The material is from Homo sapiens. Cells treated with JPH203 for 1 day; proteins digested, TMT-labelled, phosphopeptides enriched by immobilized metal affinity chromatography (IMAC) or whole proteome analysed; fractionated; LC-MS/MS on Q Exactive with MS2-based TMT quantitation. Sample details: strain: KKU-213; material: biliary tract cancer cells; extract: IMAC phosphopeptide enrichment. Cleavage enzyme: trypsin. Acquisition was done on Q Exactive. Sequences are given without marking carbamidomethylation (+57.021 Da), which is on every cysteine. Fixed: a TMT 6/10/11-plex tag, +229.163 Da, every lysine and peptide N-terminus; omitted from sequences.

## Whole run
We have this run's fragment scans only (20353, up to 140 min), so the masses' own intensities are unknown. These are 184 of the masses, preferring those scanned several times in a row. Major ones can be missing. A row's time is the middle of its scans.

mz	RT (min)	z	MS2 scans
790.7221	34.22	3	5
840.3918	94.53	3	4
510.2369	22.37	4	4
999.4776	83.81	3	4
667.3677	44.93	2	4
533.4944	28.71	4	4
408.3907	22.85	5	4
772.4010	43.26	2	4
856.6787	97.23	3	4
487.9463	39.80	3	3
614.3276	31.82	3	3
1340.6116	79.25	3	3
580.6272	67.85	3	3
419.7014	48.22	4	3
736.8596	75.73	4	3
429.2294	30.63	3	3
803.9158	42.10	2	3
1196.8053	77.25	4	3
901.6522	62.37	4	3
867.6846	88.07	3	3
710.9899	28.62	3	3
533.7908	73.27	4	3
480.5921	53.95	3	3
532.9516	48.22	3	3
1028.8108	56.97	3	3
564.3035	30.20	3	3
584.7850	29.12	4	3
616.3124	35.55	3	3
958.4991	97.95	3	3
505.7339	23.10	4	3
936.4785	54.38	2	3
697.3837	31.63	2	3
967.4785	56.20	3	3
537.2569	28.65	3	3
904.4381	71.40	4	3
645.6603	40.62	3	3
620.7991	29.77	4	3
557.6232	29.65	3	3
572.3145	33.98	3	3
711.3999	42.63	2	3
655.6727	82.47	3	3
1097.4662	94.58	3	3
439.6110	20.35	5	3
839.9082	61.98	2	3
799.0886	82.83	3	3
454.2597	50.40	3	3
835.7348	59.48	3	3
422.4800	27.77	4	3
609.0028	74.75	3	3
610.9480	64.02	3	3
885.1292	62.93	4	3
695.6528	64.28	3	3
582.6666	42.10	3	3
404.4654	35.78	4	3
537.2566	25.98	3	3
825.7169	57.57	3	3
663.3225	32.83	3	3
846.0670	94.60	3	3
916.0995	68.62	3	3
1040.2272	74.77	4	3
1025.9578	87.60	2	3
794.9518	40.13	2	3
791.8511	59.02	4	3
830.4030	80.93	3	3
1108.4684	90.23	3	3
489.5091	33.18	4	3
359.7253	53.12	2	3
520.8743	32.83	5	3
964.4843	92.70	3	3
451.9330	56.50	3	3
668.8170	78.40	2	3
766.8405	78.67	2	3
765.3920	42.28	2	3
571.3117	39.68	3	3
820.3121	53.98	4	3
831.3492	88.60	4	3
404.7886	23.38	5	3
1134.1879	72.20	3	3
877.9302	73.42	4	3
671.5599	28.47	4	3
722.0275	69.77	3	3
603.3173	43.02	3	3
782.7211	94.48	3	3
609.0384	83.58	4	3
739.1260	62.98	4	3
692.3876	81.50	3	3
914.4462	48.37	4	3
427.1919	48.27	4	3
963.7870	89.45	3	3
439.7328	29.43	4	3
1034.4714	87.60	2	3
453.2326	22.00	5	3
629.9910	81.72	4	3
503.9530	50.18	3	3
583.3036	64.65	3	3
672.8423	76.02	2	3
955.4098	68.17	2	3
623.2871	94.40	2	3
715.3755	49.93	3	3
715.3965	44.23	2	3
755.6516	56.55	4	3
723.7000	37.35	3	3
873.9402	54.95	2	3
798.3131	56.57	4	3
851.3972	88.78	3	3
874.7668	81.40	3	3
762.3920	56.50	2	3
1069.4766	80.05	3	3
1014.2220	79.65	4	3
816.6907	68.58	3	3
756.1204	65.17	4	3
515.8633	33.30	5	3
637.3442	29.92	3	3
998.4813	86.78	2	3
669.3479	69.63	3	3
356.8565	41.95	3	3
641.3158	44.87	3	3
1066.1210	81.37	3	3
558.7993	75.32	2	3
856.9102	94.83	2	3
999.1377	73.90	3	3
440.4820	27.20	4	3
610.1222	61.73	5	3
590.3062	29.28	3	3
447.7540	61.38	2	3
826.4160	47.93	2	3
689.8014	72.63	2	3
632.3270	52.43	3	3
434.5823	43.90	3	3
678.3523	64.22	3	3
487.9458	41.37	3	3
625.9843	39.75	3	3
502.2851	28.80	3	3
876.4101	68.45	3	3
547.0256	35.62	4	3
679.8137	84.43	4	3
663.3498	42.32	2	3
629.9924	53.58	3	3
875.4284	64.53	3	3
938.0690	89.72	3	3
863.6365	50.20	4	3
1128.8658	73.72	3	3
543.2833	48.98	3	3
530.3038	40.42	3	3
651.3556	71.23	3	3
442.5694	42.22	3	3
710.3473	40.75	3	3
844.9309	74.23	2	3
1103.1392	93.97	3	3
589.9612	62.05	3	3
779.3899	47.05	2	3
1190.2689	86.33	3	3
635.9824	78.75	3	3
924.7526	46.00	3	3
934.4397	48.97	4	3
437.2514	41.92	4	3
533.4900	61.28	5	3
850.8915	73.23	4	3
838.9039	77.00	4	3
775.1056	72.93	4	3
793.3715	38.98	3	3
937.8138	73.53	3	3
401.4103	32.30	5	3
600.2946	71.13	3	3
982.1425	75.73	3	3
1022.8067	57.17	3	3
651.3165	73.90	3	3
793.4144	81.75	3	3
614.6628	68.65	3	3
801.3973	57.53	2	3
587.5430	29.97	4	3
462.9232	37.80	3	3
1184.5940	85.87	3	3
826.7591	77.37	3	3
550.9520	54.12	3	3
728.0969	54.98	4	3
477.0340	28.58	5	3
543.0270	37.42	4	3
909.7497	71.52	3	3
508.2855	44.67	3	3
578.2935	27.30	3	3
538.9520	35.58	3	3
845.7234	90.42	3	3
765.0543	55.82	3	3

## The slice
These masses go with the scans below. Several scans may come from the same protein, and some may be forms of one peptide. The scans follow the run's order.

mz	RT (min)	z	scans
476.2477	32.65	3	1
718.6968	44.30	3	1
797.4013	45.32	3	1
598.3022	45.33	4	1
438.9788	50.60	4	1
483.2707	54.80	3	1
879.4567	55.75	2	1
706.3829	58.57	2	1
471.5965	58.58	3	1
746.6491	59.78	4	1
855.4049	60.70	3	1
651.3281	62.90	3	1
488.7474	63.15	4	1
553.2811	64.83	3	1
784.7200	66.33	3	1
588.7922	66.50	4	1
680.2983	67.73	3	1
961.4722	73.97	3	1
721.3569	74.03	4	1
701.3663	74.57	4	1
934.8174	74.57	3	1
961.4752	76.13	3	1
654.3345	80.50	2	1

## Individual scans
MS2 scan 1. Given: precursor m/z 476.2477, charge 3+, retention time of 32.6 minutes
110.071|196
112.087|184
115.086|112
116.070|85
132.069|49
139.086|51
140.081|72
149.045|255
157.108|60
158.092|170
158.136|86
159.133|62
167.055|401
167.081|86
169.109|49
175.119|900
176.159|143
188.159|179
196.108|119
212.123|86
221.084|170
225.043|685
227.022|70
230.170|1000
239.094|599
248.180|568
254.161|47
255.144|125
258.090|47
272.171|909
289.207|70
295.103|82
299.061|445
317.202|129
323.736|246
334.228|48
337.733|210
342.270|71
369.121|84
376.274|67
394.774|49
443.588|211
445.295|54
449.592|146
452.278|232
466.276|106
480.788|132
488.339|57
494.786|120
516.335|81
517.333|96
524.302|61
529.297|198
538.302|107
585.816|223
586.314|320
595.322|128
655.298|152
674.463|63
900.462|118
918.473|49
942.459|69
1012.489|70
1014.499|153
Top candidate: SKPCGS[Phospho]PR (confidence 0.99)
Protein: Unconventional myosin-IXb (MYO9B, Q13459)
Annotated peaks: 112.087 [imm(R-NH3)], 157.108 [y1-H2O], 158.092 [y1-NH3], 175.119 [y1], 230.170 [whole tag], 254.161 [y2-H2O], 255.144 [y2-NH3], 272.171 [y2], 289.207 [a1], 317.202 [b1], 337.733 [b2(2+)], 443.588 [precursor-H3PO4(3+)], 466.276 [b4(2+)], 494.786 [b5(2+)], 529.297 [b6-H3PO4(2+)], 655.298 [y6-H3PO4], 674.463 [b2]

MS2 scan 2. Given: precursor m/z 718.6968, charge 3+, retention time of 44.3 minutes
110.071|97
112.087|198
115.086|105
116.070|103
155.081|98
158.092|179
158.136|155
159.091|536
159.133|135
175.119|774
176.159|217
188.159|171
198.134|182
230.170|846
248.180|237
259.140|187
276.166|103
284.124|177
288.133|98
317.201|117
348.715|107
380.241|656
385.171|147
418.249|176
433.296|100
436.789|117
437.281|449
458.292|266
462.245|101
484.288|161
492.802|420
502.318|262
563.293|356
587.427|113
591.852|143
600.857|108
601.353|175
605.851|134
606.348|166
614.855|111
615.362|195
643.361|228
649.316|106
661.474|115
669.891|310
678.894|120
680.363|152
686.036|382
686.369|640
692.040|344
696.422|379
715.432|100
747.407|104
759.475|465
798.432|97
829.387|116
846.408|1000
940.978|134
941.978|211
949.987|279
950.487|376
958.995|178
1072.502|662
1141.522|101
Top candidate: KGDRS[Phospho]PEPGQTWTR isolated at M+1 (confidence 0.75)
Protein: Neuroblast differentiation-associated protein AHNAK (AHNAK, Q09666), if the peptide is right
Annotated peaks: 112.087 [imm(R-NH3)], 158.092 [y1-NH3], 159.091 [imm(W)], 175.119 [y1], 230.170 [whole tag], 259.140 [y2-NH3], 276.166 [y2], 284.124 [int(EPG)], 380.241 [b3(2+)], 458.292 [b4(2+)], 462.245 [y3], 492.802 [b5-H3PO4(2+)], 563.293 [y4], 587.427 [b1], 605.851 [b7-H3PO4(2+)], 606.348 [b7-H3PO4(2+) isotope], 759.475 [b3]

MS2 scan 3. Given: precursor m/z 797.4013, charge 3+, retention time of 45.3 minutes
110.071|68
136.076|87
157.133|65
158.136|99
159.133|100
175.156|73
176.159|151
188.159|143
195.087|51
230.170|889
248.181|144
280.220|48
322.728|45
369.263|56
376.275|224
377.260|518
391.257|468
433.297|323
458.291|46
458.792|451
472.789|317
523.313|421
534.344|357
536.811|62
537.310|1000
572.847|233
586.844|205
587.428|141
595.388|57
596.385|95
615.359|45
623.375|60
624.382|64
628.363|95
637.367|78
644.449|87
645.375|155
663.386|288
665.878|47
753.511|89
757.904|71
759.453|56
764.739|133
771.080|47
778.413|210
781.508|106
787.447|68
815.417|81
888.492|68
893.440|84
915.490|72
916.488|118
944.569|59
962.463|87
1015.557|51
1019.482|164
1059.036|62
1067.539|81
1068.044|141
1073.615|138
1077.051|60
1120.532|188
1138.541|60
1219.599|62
Top candidate: KGHYEVTGS[Phospho]DDETGK (confidence 0.99)
Protein: Neuroblast differentiation-associated protein AHNAK (AHNAK, Q09666)
Annotated peaks: 110.071 [imm(H)], 136.076 [imm(Y)], 195.087 [int(GH)], 230.170 [whole tag], 322.728 [b2(2+)], 376.275 [y1], 391.257 [b3(2+)], 433.297 [y2], 472.789 [b4(2+)], 534.344 [y3], 537.310 [b5(2+)], 586.844 [b6(2+)], 587.428 [b1], 628.363 [b7-H2O(2+)], 637.367 [b7(2+)], 644.449 [b2], 645.375 [y4-H2O], 663.386 [y4], 665.878 [b8(2+)], 753.511 [a3], 757.904 [b10-H3PO4(2+)], 764.739 [precursor-H3PO4(3+)], 778.413 [y5], 781.508 [b3], 815.417 [b11-H3PO4(2+)], 893.440 [y6], 944.569 [b4], 962.463 [y7-H3PO4], 1019.482 [y8-H3PO4], 1073.615 [b5], 1120.532 [y9-H3PO4], 1219.599 [y10-H3PO4]

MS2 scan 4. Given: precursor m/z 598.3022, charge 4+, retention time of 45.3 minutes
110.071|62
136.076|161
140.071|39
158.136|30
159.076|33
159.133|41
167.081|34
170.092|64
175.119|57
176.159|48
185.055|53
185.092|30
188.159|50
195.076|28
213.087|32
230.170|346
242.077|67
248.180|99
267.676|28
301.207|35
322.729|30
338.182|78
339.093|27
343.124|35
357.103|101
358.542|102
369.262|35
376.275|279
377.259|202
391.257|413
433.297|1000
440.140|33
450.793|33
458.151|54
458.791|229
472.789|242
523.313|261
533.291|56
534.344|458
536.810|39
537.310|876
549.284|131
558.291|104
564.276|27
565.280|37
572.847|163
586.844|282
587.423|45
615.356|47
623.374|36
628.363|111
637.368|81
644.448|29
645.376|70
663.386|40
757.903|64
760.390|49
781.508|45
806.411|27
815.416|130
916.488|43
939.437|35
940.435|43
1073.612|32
The same neutral mass as scan 3, at another charge and at about the same time. Recurring here: that scan's b5, b5(2+), b6(2+), b7(2+), y1, y2, y3 and y4.
Top candidate: KGHYEVTGS[Phospho]DDETGK (confidence 0.60) or KGHYEVT[Phospho]GSDDETGK (confidence 0.35)
The site of the modification is ambiguous.
Protein: Neuroblast differentiation-associated protein AHNAK (AHNAK, Q09666)
Annotated peaks for the leading candidate: 110.071 [imm(H)], 136.076 [imm(Y)], 159.076 [int(TG)], 230.170 [whole tag], 267.676 [y3(2+)], 322.729 [b2(2+)], 358.542 [b5(3+)], 376.275 [y1], 391.257 [b3(2+)], 433.297 [y2], 472.789 [b4(2+)], 534.344 [y3], 537.310 [b5(2+)], 586.844 [b6(2+)], 587.423 [b1], 628.363 [b7-H2O(2+)], 637.368 [b7(2+)], 644.448 [b2], 645.376 [y4-H2O], 663.386 [y4], 757.903 [b10-H3PO4(2+)], 781.508 [b3], 815.416 [b11-H3PO4(2+)], 1073.612 [b5]

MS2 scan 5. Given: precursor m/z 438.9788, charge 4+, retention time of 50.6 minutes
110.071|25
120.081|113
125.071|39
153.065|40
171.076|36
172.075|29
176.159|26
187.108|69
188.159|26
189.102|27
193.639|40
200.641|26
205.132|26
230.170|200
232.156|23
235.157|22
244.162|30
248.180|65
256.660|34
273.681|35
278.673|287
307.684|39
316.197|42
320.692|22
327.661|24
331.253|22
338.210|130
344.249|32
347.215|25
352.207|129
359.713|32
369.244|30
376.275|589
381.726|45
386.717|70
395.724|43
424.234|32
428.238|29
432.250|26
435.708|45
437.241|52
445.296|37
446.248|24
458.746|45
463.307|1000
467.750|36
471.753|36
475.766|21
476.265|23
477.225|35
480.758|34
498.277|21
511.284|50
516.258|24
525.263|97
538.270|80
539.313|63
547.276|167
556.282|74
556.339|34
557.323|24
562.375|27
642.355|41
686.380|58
Top candidate: RTS[Phospho]FSTSDVSK (confidence 0.65) or RT[Phospho]SFSTSDVSK (confidence 0.30)
The site of the modification is ambiguous.
Protein: Unconventional myosin-IXb (MYO9B, Q13459)
Annotated peaks for the leading candidate: 120.081 [imm(F)], 187.108 [int(VS)], 193.639 [b1(2+)], 230.170 [whole tag], 232.156 [y2(2+)], 235.157 [b2-H2O(2+)], 244.162 [b2(2+)], 278.673 [b3-H3PO4(2+)], 327.661 [b3(2+)], 352.207 [b4-H3PO4(2+)], 376.275 [y1], 395.724 [b5-H3PO4(2+)], 424.234 [y6-H2O(2+)], 435.708 [b5-H2O(2+)], 445.296 [y2-H2O], 446.248 [b6-H3PO4(2+)], 463.307 [y2], 467.750 [y7-H2O(2+)], 547.276 [b8-H3PO4(2+)], 556.339 [b3-H3PO4], 562.375 [y3]

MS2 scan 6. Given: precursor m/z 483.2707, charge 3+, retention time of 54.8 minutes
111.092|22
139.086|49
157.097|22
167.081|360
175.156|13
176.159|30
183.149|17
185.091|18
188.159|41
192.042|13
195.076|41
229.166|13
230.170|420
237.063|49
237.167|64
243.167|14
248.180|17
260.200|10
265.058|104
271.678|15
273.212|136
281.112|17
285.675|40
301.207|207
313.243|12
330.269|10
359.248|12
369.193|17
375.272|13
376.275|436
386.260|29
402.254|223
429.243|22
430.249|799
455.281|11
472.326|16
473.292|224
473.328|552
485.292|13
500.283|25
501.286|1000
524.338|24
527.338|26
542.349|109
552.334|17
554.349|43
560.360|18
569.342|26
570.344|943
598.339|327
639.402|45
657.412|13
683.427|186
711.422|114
Top candidate: AEAPLPS[Phospho]PK (confidence 0.99)
Protein: Neuroblast differentiation-associated protein AHNAK (AHNAK, Q09666)
Annotated peaks: 230.170 [whole tag], 237.063 [int(PS[Phospho]-CO)], 237.167 [y2(2+)], 265.058 [int(PS[Phospho])], 271.678 [y3-H3PO4(2+)], 273.212 [a1], 301.207 [b1], 359.248 [y1-NH3], 369.193 [y4(2+)], 376.275 [y1], 402.254 [a2], 430.249 [b2], 473.292 [a3], 473.328 [y2], 501.286 [b3], 542.349 [y3-H3PO4], 570.344 [a4], 598.339 [b4], 639.402 [y4-H3PO4], 683.427 [a5], 711.422 [b5]

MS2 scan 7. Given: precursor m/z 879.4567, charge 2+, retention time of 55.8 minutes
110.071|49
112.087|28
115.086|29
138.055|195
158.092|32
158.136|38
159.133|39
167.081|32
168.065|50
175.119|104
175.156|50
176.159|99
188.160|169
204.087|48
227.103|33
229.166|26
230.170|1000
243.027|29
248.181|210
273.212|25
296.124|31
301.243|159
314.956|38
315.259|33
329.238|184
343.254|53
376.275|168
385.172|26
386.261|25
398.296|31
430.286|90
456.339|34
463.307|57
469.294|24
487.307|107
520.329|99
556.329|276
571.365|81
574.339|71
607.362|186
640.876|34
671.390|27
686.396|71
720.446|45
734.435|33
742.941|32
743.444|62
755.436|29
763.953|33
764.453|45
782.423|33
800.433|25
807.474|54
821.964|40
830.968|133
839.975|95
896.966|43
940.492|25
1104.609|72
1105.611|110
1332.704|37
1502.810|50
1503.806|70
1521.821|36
Top candidate: VTGS[Phospho]PEASISGSK (confidence 0.90) or VTGSPEAS[Phospho]ISGSK (confidence 0.10)
The site of the modification is ambiguous.
Protein: Neuroblast differentiation-associated protein AHNAK (AHNAK, Q09666)
Annotated peaks for the leading candidate: 230.170 [whole tag], 301.243 [a1], 329.238 [b1], 376.275 [y1], 385.172 [int(PEAS)], 430.286 [b2], 463.307 [y2], 469.294 [b3-H2O], 487.307 [b3], 520.329 [y3], 556.329 [b4-H3PO4], 607.362 [y4], 720.446 [y5], 782.423 [b6-H3PO4], 807.474 [y6], 940.492 [b8-H3PO4], 1104.609 [y9]

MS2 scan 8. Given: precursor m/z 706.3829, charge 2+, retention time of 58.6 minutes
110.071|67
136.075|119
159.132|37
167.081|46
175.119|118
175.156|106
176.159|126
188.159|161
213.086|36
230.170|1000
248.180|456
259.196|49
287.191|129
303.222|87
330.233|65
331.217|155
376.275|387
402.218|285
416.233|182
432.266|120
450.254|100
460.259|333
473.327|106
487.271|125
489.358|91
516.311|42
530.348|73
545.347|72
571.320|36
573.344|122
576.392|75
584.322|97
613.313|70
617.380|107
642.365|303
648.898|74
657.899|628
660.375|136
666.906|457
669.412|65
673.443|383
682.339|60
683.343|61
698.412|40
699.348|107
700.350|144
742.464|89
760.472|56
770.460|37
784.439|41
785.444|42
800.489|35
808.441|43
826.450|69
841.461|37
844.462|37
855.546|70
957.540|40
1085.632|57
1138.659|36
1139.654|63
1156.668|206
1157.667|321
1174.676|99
Top candidate: GDIS[Phospho]ISGPK (confidence 0.90)
Protein: Neuroblast differentiation-associated protein AHNAK (AHNAK, Q09666)
Annotated peaks: 230.170 [whole tag], 259.196 [a1], 287.191 [b1], 376.275 [y1], 402.218 [b2], 473.327 [y2], 530.348 [y3], 584.322 [b4-H3PO4], 617.380 [y4], 784.439 [b6-H3PO4], 785.444 [b6-H3PO4 isotope], 841.461 [b7-H3PO4]

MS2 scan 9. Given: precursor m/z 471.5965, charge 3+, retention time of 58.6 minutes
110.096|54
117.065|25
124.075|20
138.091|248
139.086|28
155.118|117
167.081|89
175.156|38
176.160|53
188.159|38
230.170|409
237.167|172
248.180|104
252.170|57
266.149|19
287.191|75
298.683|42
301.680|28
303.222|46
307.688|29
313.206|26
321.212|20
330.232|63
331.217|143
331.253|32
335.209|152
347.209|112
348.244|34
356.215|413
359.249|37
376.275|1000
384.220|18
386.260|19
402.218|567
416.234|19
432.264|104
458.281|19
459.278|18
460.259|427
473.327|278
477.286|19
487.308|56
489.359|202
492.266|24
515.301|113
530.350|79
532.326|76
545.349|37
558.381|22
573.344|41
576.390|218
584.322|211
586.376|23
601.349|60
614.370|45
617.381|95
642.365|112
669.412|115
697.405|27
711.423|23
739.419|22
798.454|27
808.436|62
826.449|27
Top candidate: GDIS[Phospho]ISGPK isolated at M+1 (confidence 0.95)
Protein: Neuroblast differentiation-associated protein AHNAK (AHNAK, Q09666)
Annotated peaks: 230.170 [whole tag], 237.167 [y2(2+)], 287.191 [b1], 359.249 [y1-NH3], 376.275 [y1], 402.218 [b2], 473.327 [y2], 487.308 [a3], 515.301 [b3], 530.350 [y3], 584.322 [b4-H3PO4], 617.381 [y4], 697.405 [b5-H3PO4]

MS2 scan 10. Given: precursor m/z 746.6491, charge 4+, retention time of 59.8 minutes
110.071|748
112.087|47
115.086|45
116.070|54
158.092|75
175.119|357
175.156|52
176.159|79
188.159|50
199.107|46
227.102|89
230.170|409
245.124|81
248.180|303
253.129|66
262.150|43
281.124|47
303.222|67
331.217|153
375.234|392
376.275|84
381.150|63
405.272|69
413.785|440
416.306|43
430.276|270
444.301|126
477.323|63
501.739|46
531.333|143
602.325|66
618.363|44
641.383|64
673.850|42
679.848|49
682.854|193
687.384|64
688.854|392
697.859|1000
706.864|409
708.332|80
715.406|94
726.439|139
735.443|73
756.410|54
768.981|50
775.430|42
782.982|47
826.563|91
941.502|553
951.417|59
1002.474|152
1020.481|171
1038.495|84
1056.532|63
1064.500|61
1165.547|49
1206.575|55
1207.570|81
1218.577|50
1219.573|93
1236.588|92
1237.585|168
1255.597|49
Top candidate: RKT[Phospho]PEASAIGLHQDPELGDAALR (confidence 0.90)
Protein: Phosphatidylinositol-3,5-bisphosphate 3-phosphatase MTMR3 (MTMR3, Q13615)
Annotated peaks: 110.071 [imm(H)], 112.087 [imm(R-NH3)], 158.092 [y1-NH3], 175.119 [y1], 230.170 [whole tag], 381.150 [int(HQD)], 413.785 [b3-H3PO4(2+)], 430.276 [y4], 602.325 [y6], 641.383 [b8-H3PO4(2+)], 715.406 [y7], 726.439 [b10-H3PO4(2+)], 775.430 [b10(2+)], 782.982 [b11-H3PO4(2+)], 826.563 [b3-H3PO4], 941.502 [y9], 1056.532 [y10]

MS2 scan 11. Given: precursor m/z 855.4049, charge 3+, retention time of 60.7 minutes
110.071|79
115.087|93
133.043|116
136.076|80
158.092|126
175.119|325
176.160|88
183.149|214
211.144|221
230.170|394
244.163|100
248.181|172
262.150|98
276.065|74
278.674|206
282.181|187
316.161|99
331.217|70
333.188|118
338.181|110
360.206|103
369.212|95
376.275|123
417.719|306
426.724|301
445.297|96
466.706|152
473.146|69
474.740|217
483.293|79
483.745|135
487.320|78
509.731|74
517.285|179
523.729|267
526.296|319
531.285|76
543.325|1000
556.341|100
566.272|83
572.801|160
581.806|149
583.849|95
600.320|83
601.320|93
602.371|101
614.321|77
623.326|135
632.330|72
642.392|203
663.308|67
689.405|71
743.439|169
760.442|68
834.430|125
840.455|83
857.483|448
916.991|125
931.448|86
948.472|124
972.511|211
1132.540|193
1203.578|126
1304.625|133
Top candidate: TRS[Phospho]YDNLTTACDNTVPLASR (confidence 0.99)
Protein: Phosphatidylinositol-3,5-bisphosphate 3-phosphatase MTMR3 (MTMR3, Q13615)
Annotated peaks: 133.043 [imm(C(cam))], 136.076 [imm(Y)], 158.092 [y1-NH3], 175.119 [y1], 183.149 [int(PL-CO)], 211.144 [int(PL)], 230.170 [whole tag], 244.163 [b2(2+)], 262.150 [y2], 276.065 [int(CD)], 278.674 [b3-H3PO4(2+)], 282.181 [int(PLA)], 316.161 [y3-NH3], 331.217 [b1], 333.188 [y3], 360.206 [b4-H3PO4(2+)], 369.212 [int(PLAS)], 417.719 [b5-H3PO4(2+)], 466.706 [b5(2+)], 474.740 [b6-H3PO4(2+)], 487.320 [b2], 523.729 [b6(2+)], 526.296 [y5-NH3], 531.285 [b7-H3PO4(2+)], 543.325 [y5], 556.341 [b3-H3PO4], 581.806 [b8-H3PO4(2+)], 632.330 [b9-H3PO4(2+)], 642.392 [y6], 743.439 [y7], 834.430 [b5-H3PO4], 840.455 [y8-NH3], 857.483 [y8], 948.472 [b6-H3PO4], 972.511 [y9], 1132.540 [y10], 1203.578 [y11], 1304.625 [y12]

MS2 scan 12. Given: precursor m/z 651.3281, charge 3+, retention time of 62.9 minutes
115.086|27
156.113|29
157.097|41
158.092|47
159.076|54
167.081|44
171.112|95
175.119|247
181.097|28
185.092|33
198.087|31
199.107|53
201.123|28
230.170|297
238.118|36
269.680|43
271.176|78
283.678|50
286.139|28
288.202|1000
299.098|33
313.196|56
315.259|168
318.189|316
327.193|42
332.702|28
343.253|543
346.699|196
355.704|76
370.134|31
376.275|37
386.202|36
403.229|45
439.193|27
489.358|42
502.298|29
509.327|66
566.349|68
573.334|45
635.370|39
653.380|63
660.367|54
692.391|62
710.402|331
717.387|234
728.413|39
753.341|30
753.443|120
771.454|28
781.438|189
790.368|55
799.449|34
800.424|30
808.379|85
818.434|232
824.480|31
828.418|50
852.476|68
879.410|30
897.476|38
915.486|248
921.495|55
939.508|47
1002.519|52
Top candidate: LPS[Phospho]GSGAASPTGSAVDIR (confidence 0.99)
Protein: Neuroblast differentiation-associated protein AHNAK (AHNAK, Q09666)
Annotated peaks: 157.097 [int(SP-CO)], 158.092 [y1-NH3], 159.076 [int(AS)], 167.081 [int(SP-H2O)], 171.112 [int(AV)], 175.119 [y1], 181.097 [int(PT-H2O)], 185.092 [int(SP)], 199.107 [int(PT)], 230.170 [whole tag], 271.176 [y2-NH3], 286.139 [int(SPT)], 288.202 [y2], 315.259 [a1], 343.253 [b1], 386.202 [y3-NH3], 403.229 [y3], 502.298 [y4], 509.327 [b3-H3PO4], 566.349 [b4-H3PO4], 573.334 [y5], 653.380 [b5-H3PO4], 660.367 [y6], 710.402 [b6-H3PO4], 717.387 [y7], 781.438 [b7-H3PO4], 790.368 [b6-H2O], 800.424 [y8-H2O], 808.379 [b6], 818.434 [y8], 852.476 [b8-H3PO4], 879.410 [b7], 897.476 [y9-H2O], 915.486 [y9], 939.508 [b9-H3PO4], 1002.519 [y10]

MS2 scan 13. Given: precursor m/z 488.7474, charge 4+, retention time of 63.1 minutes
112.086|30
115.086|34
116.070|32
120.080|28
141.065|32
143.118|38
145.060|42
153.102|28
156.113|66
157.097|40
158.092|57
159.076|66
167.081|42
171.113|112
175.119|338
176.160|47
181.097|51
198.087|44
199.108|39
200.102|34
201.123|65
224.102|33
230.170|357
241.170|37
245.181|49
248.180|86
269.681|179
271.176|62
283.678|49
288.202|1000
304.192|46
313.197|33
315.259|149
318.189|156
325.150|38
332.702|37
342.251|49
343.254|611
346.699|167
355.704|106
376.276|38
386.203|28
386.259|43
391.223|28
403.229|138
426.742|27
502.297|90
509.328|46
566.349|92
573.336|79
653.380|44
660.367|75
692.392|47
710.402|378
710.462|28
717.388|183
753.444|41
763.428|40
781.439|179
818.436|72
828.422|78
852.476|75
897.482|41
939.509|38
The same neutral mass as scan 12, at another charge and at about the same time. Shared peaks include scan 12's y1, y2, y3, y4, y5, y6, y7 and y8.
Top candidate: LPS[Phospho]GSGAASPTGSAVDIR (confidence 0.90) or LPSGS[Phospho]GAASPTGSAVDIR (confidence 0.05)
The site of the modification is ambiguous.
Protein: Neuroblast differentiation-associated protein AHNAK (AHNAK, Q09666)
Annotated peaks for the leading candidate: 112.086 [imm(R-NH3)], 141.065 [int(AS-H2O)], 143.118 [int(AV-CO)], 145.060 [int(GS)], 158.092 [y1-NH3], 159.076 [int(AS)], 171.113 [int(AV)], 175.119 [y1], 181.097 [int(PT-H2O)], 199.108 [int(PT)], 200.102 [int(GAA)], 230.170 [whole tag], 271.176 [y2-NH3], 288.202 [y2], 315.259 [a1], 343.254 [b1], 386.203 [y3-NH3], 403.229 [y3], 502.297 [y4], 509.328 [b3-H3PO4], 566.349 [b4-H3PO4], 573.336 [y5], 653.380 [b5-H3PO4], 660.367 [y6], 710.402 [b6-H3PO4], 717.388 [y7], 781.439 [b7-H3PO4], 818.436 [y8], 852.476 [b8-H3PO4], 897.482 [y9-H2O], 939.509 [b9-H3PO4]

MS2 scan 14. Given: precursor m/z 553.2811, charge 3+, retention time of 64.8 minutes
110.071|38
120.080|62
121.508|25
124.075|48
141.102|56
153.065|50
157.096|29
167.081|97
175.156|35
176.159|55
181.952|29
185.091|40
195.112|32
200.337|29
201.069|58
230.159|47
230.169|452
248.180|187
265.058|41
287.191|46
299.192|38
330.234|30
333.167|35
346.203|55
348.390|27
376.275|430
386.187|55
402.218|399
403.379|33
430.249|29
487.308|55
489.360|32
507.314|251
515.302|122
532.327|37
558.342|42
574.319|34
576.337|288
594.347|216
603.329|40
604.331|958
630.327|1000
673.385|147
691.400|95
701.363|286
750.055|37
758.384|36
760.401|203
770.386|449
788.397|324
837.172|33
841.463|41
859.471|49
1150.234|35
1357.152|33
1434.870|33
Top candidate: GDLDAS[Phospho]VPSMK (confidence 0.90) or GDLDASVPS[Phospho]MK (confidence 0.05)
The site of the modification is ambiguous.
Protein: Neuroblast differentiation-associated protein AHNAK (AHNAK, Q09666)
Annotated peaks for the leading candidate: 157.096 [int(PS-CO)], 167.081 [int(PS-H2O)], 185.091 [int(PS)], 230.169 [whole tag], 287.191 [b1], 346.203 [y4(2+)], 376.275 [y1], 402.218 [b2], 430.249 [y6-H3PO4(2+)], 487.308 [a3], 507.314 [y2], 515.302 [b3], 576.337 [y3-H2O], 594.347 [y3], 630.327 [b4], 673.385 [y4-H2O], 691.400 [y4], 701.363 [b5], 770.386 [b6-H3PO4]

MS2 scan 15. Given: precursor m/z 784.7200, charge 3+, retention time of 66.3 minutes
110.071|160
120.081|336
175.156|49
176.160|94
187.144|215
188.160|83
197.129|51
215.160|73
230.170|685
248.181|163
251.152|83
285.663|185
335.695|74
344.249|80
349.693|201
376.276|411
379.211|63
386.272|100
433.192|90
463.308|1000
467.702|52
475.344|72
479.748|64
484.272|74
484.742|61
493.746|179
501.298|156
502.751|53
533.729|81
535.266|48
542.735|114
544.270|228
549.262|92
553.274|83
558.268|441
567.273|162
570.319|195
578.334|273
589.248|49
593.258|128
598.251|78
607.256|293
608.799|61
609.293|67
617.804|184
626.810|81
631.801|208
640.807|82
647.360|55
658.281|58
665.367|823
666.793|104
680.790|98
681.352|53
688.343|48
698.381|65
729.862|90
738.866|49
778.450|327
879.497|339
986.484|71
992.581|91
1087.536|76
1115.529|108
Top candidate: RDS[Phospho]QSSNEFLTISDSK (confidence 0.98)
Protein: BMP-2-inducible protein kinase (BMP2K, Q9NSY1)
Annotated peaks: 120.081 [imm(F)], 230.170 [whole tag], 251.152 [b2(2+)], 285.663 [b3-H3PO4(2+)], 349.693 [b4-H3PO4(2+)], 376.276 [y1], 386.272 [b1], 433.192 [b5-H2O(2+)], 463.308 [y2], 484.272 [b2-NH3], 493.746 [b7-H3PO4(2+)], 501.298 [b2], 533.729 [b7-H2O(2+)], 542.735 [b7(2+)], 558.268 [b8-H3PO4(2+)], 578.334 [y3], 598.251 [b8-H2O(2+)], 607.256 [b8(2+)], 631.801 [b9-H3PO4(2+)], 647.360 [y4-H2O], 665.367 [y4], 680.790 [b9(2+)], 688.343 [b10-H3PO4(2+)], 698.381 [b4-H3PO4], 738.866 [b11-H3PO4(2+)], 778.450 [y5], 879.497 [y6], 986.484 [b7-H3PO4], 992.581 [y7], 1115.529 [b8-H3PO4]

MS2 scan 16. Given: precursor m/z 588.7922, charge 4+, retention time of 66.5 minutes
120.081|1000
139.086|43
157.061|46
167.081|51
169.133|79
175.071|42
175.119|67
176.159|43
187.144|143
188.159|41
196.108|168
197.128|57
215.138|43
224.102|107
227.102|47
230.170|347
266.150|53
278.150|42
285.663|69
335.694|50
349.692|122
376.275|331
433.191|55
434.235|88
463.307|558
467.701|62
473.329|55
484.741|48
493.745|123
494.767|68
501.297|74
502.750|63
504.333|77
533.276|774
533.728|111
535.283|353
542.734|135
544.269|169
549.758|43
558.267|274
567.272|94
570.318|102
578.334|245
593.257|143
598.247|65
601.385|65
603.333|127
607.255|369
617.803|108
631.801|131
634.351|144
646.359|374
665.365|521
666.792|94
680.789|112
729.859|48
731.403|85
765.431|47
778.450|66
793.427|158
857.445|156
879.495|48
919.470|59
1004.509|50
Same neutral mass as scan 15, at another charge and at about the same time. Recurring here: that scan's b8(2+), b9(2+), y1, y2, y3, y4, y5 and y6.
Top candidate: RDS[Phospho]QSSNEFLTISDSK (confidence 0.95)
Protein: BMP-2-inducible protein kinase (BMP2K, Q9NSY1)
Annotated peaks: 120.081 [imm(F)], 157.061 [int(SS-H2O)], 175.071 [int(SS)], 187.144 [int(LT-CO)], 197.128 [int(LT-H2O)], 215.138 [int(LT)], 230.170 [whole tag], 285.663 [b3-H3PO4(2+)], 349.692 [b4-H3PO4(2+)], 376.275 [y1], 433.191 [b5-H2O(2+)], 463.307 [y2], 493.745 [b7-H3PO4(2+)], 501.297 [b2], 533.728 [b7-H2O(2+)], 542.734 [b7(2+)], 558.267 [b8-H3PO4(2+)], 578.334 [y3], 598.247 [b8-H2O(2+)], 607.255 [b8(2+)], 631.801 [b9-H3PO4(2+)], 665.365 [y4], 680.789 [b9(2+)], 778.450 [y5], 879.495 [y6]

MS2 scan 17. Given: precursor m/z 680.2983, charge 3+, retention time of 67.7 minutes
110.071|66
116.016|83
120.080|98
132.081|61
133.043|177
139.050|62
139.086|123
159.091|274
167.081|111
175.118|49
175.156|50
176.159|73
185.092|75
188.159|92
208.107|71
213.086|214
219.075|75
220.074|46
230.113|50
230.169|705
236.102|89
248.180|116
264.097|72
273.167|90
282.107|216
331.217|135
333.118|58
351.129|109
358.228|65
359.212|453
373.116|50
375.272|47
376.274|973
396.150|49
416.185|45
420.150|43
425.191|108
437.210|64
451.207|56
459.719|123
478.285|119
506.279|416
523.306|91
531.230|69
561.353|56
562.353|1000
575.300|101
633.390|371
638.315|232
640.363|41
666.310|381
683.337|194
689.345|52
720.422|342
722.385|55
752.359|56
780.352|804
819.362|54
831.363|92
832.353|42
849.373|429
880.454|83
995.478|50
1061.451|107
Top candidate: EFCNS[Phospho]PDCSAWK (confidence 0.99)
Protein: Nuclear envelope integral membrane protein 1 (NEMP1, O14524)
Annotated peaks: 120.080 [imm(F)], 133.043 [imm(C(cam))], 159.091 [imm(W)], 185.092 [int(PD-CO)], 213.086 [int(PD)], 230.169 [whole tag], 273.167 [y2-NH3(2+)], 331.217 [a1], 359.212 [b1], 373.116 [int(PDC)], 376.274 [y1], 478.285 [a2], 506.279 [b2], 562.353 [y2], 633.390 [y3], 638.315 [a3], 666.310 [b3], 720.422 [y4], 752.359 [a4], 780.352 [b4], 849.373 [b5-H3PO4], 880.454 [y5], 995.478 [y6], 1061.451 [b7-H3PO4]

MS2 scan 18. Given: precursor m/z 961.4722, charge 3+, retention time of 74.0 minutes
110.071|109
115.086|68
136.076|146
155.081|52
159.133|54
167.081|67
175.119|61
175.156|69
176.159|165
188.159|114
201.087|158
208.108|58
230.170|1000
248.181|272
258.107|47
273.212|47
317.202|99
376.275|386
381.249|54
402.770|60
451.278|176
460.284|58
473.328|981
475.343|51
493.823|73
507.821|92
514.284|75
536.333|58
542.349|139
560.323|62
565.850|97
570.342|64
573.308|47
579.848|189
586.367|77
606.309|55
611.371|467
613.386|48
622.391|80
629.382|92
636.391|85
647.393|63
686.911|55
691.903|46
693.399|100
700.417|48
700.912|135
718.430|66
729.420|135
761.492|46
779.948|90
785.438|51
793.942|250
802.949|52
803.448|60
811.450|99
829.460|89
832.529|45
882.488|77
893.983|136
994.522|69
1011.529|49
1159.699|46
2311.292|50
Top candidate: SSKAS[Phospho]LGSLEGEAEAEASS[Phospho]PK (confidence 0.95)
Protein: Neuroblast differentiation-associated protein AHNAK (AHNAK, Q09666)
Annotated peaks: 201.087 [int(EA)], 230.170 [whole tag], 258.107 [int(GEA)], 317.202 [b1], 376.275 [y1], 381.249 [b3(2+)], 451.278 [b5-H3PO4(2+)], 473.328 [y2], 507.821 [b6-H3PO4(2+)], 536.333 [b7-H3PO4(2+)], 542.349 [y3-H3PO4], 579.848 [b8-H3PO4(2+)], 629.382 [y4-H3PO4], 636.391 [b9-H3PO4(2+)], 700.417 [y5-H3PO4], 700.912 [b10-H3PO4(2+)], 729.420 [b11-H3PO4(2+)], 761.492 [b3], 793.942 [b12-H3PO4(2+)], 829.460 [y6-H3PO4], 832.529 [b4], 893.983 [b14-H3PO4(2+)]

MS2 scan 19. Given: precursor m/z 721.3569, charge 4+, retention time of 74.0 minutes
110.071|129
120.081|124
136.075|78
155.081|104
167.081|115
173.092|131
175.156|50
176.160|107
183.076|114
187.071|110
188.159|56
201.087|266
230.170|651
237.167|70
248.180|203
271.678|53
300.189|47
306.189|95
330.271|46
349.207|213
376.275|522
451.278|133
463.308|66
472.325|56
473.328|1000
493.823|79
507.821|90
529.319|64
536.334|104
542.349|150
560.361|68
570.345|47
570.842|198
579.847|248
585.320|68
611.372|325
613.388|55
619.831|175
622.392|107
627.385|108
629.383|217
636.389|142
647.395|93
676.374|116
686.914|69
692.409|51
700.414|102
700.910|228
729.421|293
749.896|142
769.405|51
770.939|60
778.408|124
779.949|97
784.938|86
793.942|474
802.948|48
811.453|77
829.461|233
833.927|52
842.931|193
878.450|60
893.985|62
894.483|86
Top candidate: S[Phospho]SKASLGSLEGEAEAEASS[Phospho]PK (confidence 0.30) or SSKAS[Phospho]LGSLEGEAEAEASS[Phospho]PK (confidence 0.30) or SS[Phospho]KASLGSLEGEAEAEASS[Phospho]PK (confidence 0.25)
The site of the modification is ambiguous.
Protein: Neuroblast differentiation-associated protein AHNAK (AHNAK, Q09666)
Annotated peaks for the leading candidate: 173.092 [int(EA-CO)], 183.076 [int(EA-H2O)], 187.071 [int(EG)], 201.087 [int(EA)], 230.170 [whole tag], 237.167 [y2(2+)], 271.678 [y3-H3PO4(2+)], 376.275 [y1], 451.278 [b5-H3PO4(2+)], 473.328 [y2], 507.821 [b6-H3PO4(2+)], 536.334 [b7-H3PO4(2+)], 542.349 [y3-H3PO4], 579.847 [b8-H3PO4(2+)], 585.320 [b7(2+)], 619.831 [b8-H2O(2+)], 629.383 [y4-H3PO4], 636.389 [b9-H3PO4(2+)], 676.374 [b9-H2O(2+)], 700.414 [y5-H3PO4], 700.910 [b10-H3PO4(2+)], 729.421 [b11-H3PO4(2+)], 749.896 [b10(2+)], 769.405 [b11-H2O(2+)], 778.408 [b11(2+)], 793.942 [b12-H3PO4(2+)], 829.461 [y6-H3PO4], 833.927 [b12-H2O(2+)], 842.931 [b12(2+)], 878.450 [b13(2+)], 893.985 [b14-H3PO4(2+)], 894.483 [b4-H2O]

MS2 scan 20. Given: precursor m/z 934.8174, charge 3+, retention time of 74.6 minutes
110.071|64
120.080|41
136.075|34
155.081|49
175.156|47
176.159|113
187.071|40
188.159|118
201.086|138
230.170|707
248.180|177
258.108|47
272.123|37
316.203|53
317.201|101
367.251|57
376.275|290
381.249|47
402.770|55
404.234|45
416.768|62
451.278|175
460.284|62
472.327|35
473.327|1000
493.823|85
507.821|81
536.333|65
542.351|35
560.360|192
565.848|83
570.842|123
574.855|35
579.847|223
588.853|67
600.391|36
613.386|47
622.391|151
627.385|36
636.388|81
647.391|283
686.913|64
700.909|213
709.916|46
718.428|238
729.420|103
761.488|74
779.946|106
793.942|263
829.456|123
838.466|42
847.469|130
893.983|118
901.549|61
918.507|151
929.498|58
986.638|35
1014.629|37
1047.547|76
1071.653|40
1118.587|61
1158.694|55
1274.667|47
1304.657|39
Relative to scan 18, the neutral mass is about 79.96 Da lighter. The peaks in common include that scan's b1, b3, b3(2+), y1 and y2.
Top candidate: SSKAS[Phospho]LGSLEGEAEAEASSPK (confidence 0.99)
Protein: Neuroblast differentiation-associated protein AHNAK (AHNAK, Q09666)
Annotated peaks: 187.071 [int(EG)], 201.086 [int(EA)], 230.170 [whole tag], 258.108 [int(GEA)], 272.123 [int(AEA)], 317.201 [b1], 376.275 [y1], 381.249 [b3(2+)], 404.234 [b2], 416.768 [b4(2+)], 451.278 [b5-H3PO4(2+)], 473.327 [y2], 507.821 [b6-H3PO4(2+)], 536.333 [b7-H3PO4(2+)], 542.351 [y3-H2O], 560.360 [y3], 579.847 [b8-H3PO4(2+)], 636.388 [b9-H3PO4(2+)], 647.391 [y4], 700.909 [b10-H3PO4(2+)], 718.428 [y5], 729.420 [b11-H3PO4(2+)], 761.488 [b3], 793.942 [b12-H3PO4(2+)], 829.456 [y6-H2O], 847.469 [y6], 893.983 [b14-H3PO4(2+)], 901.549 [b5-H3PO4], 918.507 [y7], 929.498 [b15-H3PO4(2+)], 1014.629 [b6-H3PO4], 1047.547 [y8], 1071.653 [b7-H3PO4], 1118.587 [y9], 1158.694 [b8-H3PO4], 1304.657 [y11]

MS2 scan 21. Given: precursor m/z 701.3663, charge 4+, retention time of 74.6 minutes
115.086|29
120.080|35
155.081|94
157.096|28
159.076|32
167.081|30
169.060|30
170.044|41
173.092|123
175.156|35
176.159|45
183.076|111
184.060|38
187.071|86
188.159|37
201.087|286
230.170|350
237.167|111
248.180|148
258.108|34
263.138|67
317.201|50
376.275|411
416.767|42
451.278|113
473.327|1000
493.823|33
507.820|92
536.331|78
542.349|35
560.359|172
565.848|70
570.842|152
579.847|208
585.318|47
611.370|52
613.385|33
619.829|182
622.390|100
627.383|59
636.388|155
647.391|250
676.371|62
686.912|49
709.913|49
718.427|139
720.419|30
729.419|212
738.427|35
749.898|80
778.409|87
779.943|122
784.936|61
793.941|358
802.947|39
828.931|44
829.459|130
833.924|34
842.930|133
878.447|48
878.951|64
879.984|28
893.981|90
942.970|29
Same neutral mass as scan 20, at another charge and at about the same time. Recurring here: that scan's b1, b4(2+), y1, y2, y3, y4 and y5.
Top candidate: SSKAS[Phospho]LGSLEGEAEAEASSPK (confidence 0.90) or SS[Phospho]KASLGSLEGEAEAEASSPK (confidence 0.05)
The site of the modification is ambiguous.
Protein: Neuroblast differentiation-associated protein AHNAK (AHNAK, Q09666)
Annotated peaks for the leading candidate: 159.076 [int(AS)], 169.060 [int(EG-H2O)], 173.092 [int(EA-CO)], 183.076 [int(EA-H2O)], 187.071 [int(EG)], 201.087 [int(EA)], 230.170 [whole tag], 237.167 [y2(2+)], 258.108 [int(GEA)], 317.201 [b1], 376.275 [y1], 416.767 [b4(2+)], 451.278 [b5-H3PO4(2+)], 473.327 [y2], 507.820 [b6-H3PO4(2+)], 536.331 [b7-H3PO4(2+)], 542.349 [y3-H2O], 560.359 [y3], 579.847 [b8-H3PO4(2+)], 585.318 [b7(2+)], 619.829 [b8-H2O(2+)], 636.388 [b9-H3PO4(2+)], 647.391 [y4], 676.371 [b9-H2O(2+)], 718.427 [y5], 729.419 [b11-H3PO4(2+)], 749.898 [b10(2+)], 778.409 [b11(2+)], 793.941 [b12-H3PO4(2+)], 829.459 [y6-H2O], 833.924 [b12-H2O(2+)], 842.930 [b12(2+)], 878.447 [b13(2+)], 878.951 [b13(2+) isotope], 893.981 [b14-H3PO4(2+)], 942.970 [b14(2+)]

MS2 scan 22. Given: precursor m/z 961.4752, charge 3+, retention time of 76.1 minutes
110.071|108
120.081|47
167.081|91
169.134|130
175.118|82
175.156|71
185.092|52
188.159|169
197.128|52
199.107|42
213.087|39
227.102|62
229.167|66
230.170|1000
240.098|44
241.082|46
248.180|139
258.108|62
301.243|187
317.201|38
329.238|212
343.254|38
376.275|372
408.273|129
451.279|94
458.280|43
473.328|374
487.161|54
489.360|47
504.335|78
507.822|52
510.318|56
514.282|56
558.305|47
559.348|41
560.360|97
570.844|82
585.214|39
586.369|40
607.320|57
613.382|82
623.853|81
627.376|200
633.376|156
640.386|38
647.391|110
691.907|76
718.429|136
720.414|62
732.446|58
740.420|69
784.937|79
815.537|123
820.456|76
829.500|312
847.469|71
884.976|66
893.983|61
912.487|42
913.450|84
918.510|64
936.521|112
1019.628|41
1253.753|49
Same precursor as scan 18, but 2 min later. A modification may sit on another residue here, which would move the fragments between the two sites. The peaks in common include scan 18's b1, y1 and y2.
Top candidate: SS[Phospho]KASLGS[Phospho]LEGEAEAEASSPK (confidence 0.60) or SSKAS[Phospho]LGS[Phospho]LEGEAEAEASSPK (confidence 0.35)
The site of the modification is ambiguous.
Protein: Neuroblast differentiation-associated protein AHNAK (AHNAK, Q09666)
Annotated peaks for the leading candidate: 230.170 [whole tag], 240.098 [int(GEA-H2O)], 258.108 [int(GEA)], 317.201 [b1], 376.275 [y1], 451.279 [b5-H3PO4(2+)], 473.328 [y2], 507.822 [b6-H3PO4(2+)], 560.360 [y3], 647.391 [y4], 718.429 [y5], 847.469 [y6], 912.487 [b4], 918.510 [y7]

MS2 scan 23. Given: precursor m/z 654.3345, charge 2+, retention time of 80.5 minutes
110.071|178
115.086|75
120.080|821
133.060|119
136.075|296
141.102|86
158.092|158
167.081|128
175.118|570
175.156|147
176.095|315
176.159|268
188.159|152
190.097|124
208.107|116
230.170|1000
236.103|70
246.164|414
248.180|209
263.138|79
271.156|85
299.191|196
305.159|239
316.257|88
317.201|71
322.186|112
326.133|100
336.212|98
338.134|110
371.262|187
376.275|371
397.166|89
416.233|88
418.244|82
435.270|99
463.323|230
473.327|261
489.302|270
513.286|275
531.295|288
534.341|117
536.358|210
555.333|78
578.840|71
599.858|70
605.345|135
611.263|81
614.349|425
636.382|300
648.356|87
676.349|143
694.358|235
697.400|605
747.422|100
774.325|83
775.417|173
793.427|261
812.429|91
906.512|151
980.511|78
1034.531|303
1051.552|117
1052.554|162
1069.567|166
Top candidate: S[Phospho]VDYVLFR (confidence 0.99)
Protein: Protein ENTREP3 (ENTREP3, P81408)
Annotated peaks: 120.080 [imm(F)], 136.075 [imm(Y)], 158.092 [y1-NH3], 175.118 [y1], 230.170 [whole tag], 305.159 [y2-NH3], 322.186 [y2], 397.166 [b1], 418.244 [y3-NH3], 435.270 [y3], 513.286 [b3-H3PO4], 534.341 [y4], 605.345 [precursor-H3PO4(2+)], 611.263 [b3], 676.349 [b4-H3PO4], 697.400 [y5], 774.325 [b4], 775.417 [b5-H3PO4], 812.429 [y6]

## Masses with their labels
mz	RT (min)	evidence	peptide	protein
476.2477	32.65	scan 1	SKPCGS[Phospho]PR	MYO9B
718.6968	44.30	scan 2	KGDRS[Phospho]PEPGQTWTR isolated at M+1 (uncertain)	AHNAK, if the peptide is right
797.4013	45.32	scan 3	KGHYEVTGS[Phospho]DDETGK	AHNAK
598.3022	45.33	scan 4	KGHYEVTGS[Phospho]DDETGK (site uncertain)	AHNAK
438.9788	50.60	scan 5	RTS[Phospho]FSTSDVSK (site uncertain)	MYO9B
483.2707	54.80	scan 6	AEAPLPS[Phospho]PK	AHNAK
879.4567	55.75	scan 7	VTGS[Phospho]PEASISGSK (site uncertain)	AHNAK
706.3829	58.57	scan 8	GDIS[Phospho]ISGPK	AHNAK
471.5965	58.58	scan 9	GDIS[Phospho]ISGPK isolated at M+1	AHNAK
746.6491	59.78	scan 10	RKT[Phospho]PEASAIGLHQDPELGDAALR	MTMR3
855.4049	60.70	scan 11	TRS[Phospho]YDNLTTACDNTVPLASR	MTMR3
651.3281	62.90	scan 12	LPS[Phospho]GSGAASPTGSAVDIR	AHNAK
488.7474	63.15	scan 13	LPS[Phospho]GSGAASPTGSAVDIR (site uncertain)	AHNAK
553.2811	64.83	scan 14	GDLDAS[Phospho]VPSMK (site uncertain)	AHNAK
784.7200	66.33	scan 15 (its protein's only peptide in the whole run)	RDS[Phospho]QSSNEFLTISDSK	BMP2K (rests on one peptide)
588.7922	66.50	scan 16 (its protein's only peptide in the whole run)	RDS[Phospho]QSSNEFLTISDSK	BMP2K (rests on one peptide)
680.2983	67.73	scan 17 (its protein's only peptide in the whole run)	EFCNS[Phospho]PDCSAWK	NEMP1 (rests on one peptide)
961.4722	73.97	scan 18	SSKAS[Phospho]LGSLEGEAEAEASS[Phospho]PK	AHNAK
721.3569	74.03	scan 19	S[Phospho]SKASLGSLEGEAEAEASS[Phospho]PK (site uncertain)	AHNAK
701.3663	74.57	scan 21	SSKAS[Phospho]LGSLEGEAEAEASSPK (site uncertain)	AHNAK
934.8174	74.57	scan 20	SSKAS[Phospho]LGSLEGEAEAEASSPK	AHNAK
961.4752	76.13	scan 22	SS[Phospho]KASLGS[Phospho]LEGEAEAEASSPK (site uncertain)	AHNAK
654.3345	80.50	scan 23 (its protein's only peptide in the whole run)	S[Phospho]VDYVLFR	ENTREP3 (rests on one peptide)

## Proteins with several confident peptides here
- Scans 1 and 5: 2 peptides of Unconventional myosin-IXb (MYO9B, Q13459). These scans cover residues 1276-1283 and 1352-1362 of its 2157 residues.
- Scans 3, 4, 6, 7, 8, 9, 12, 13, 14, 18, 19, 20, 21 and 22: 7 peptides of Neuroblast differentiation-associated protein AHNAK (AHNAK, Q09666). These scans cover residues 208-225, 655-663, 5104-5112, 5313-5323, 5728-5740, 5745-5765 and 5833-5847 of its 5890 residues. Scan 2 may belong here too.
- Scans 10 and 11: 2 peptides of Phosphatidylinositol-3,5-bisphosphate 3-phosphatase MTMR3 (MTMR3, Q13615). These scans cover residues 611-630 and 729-751 of its 1198 residues.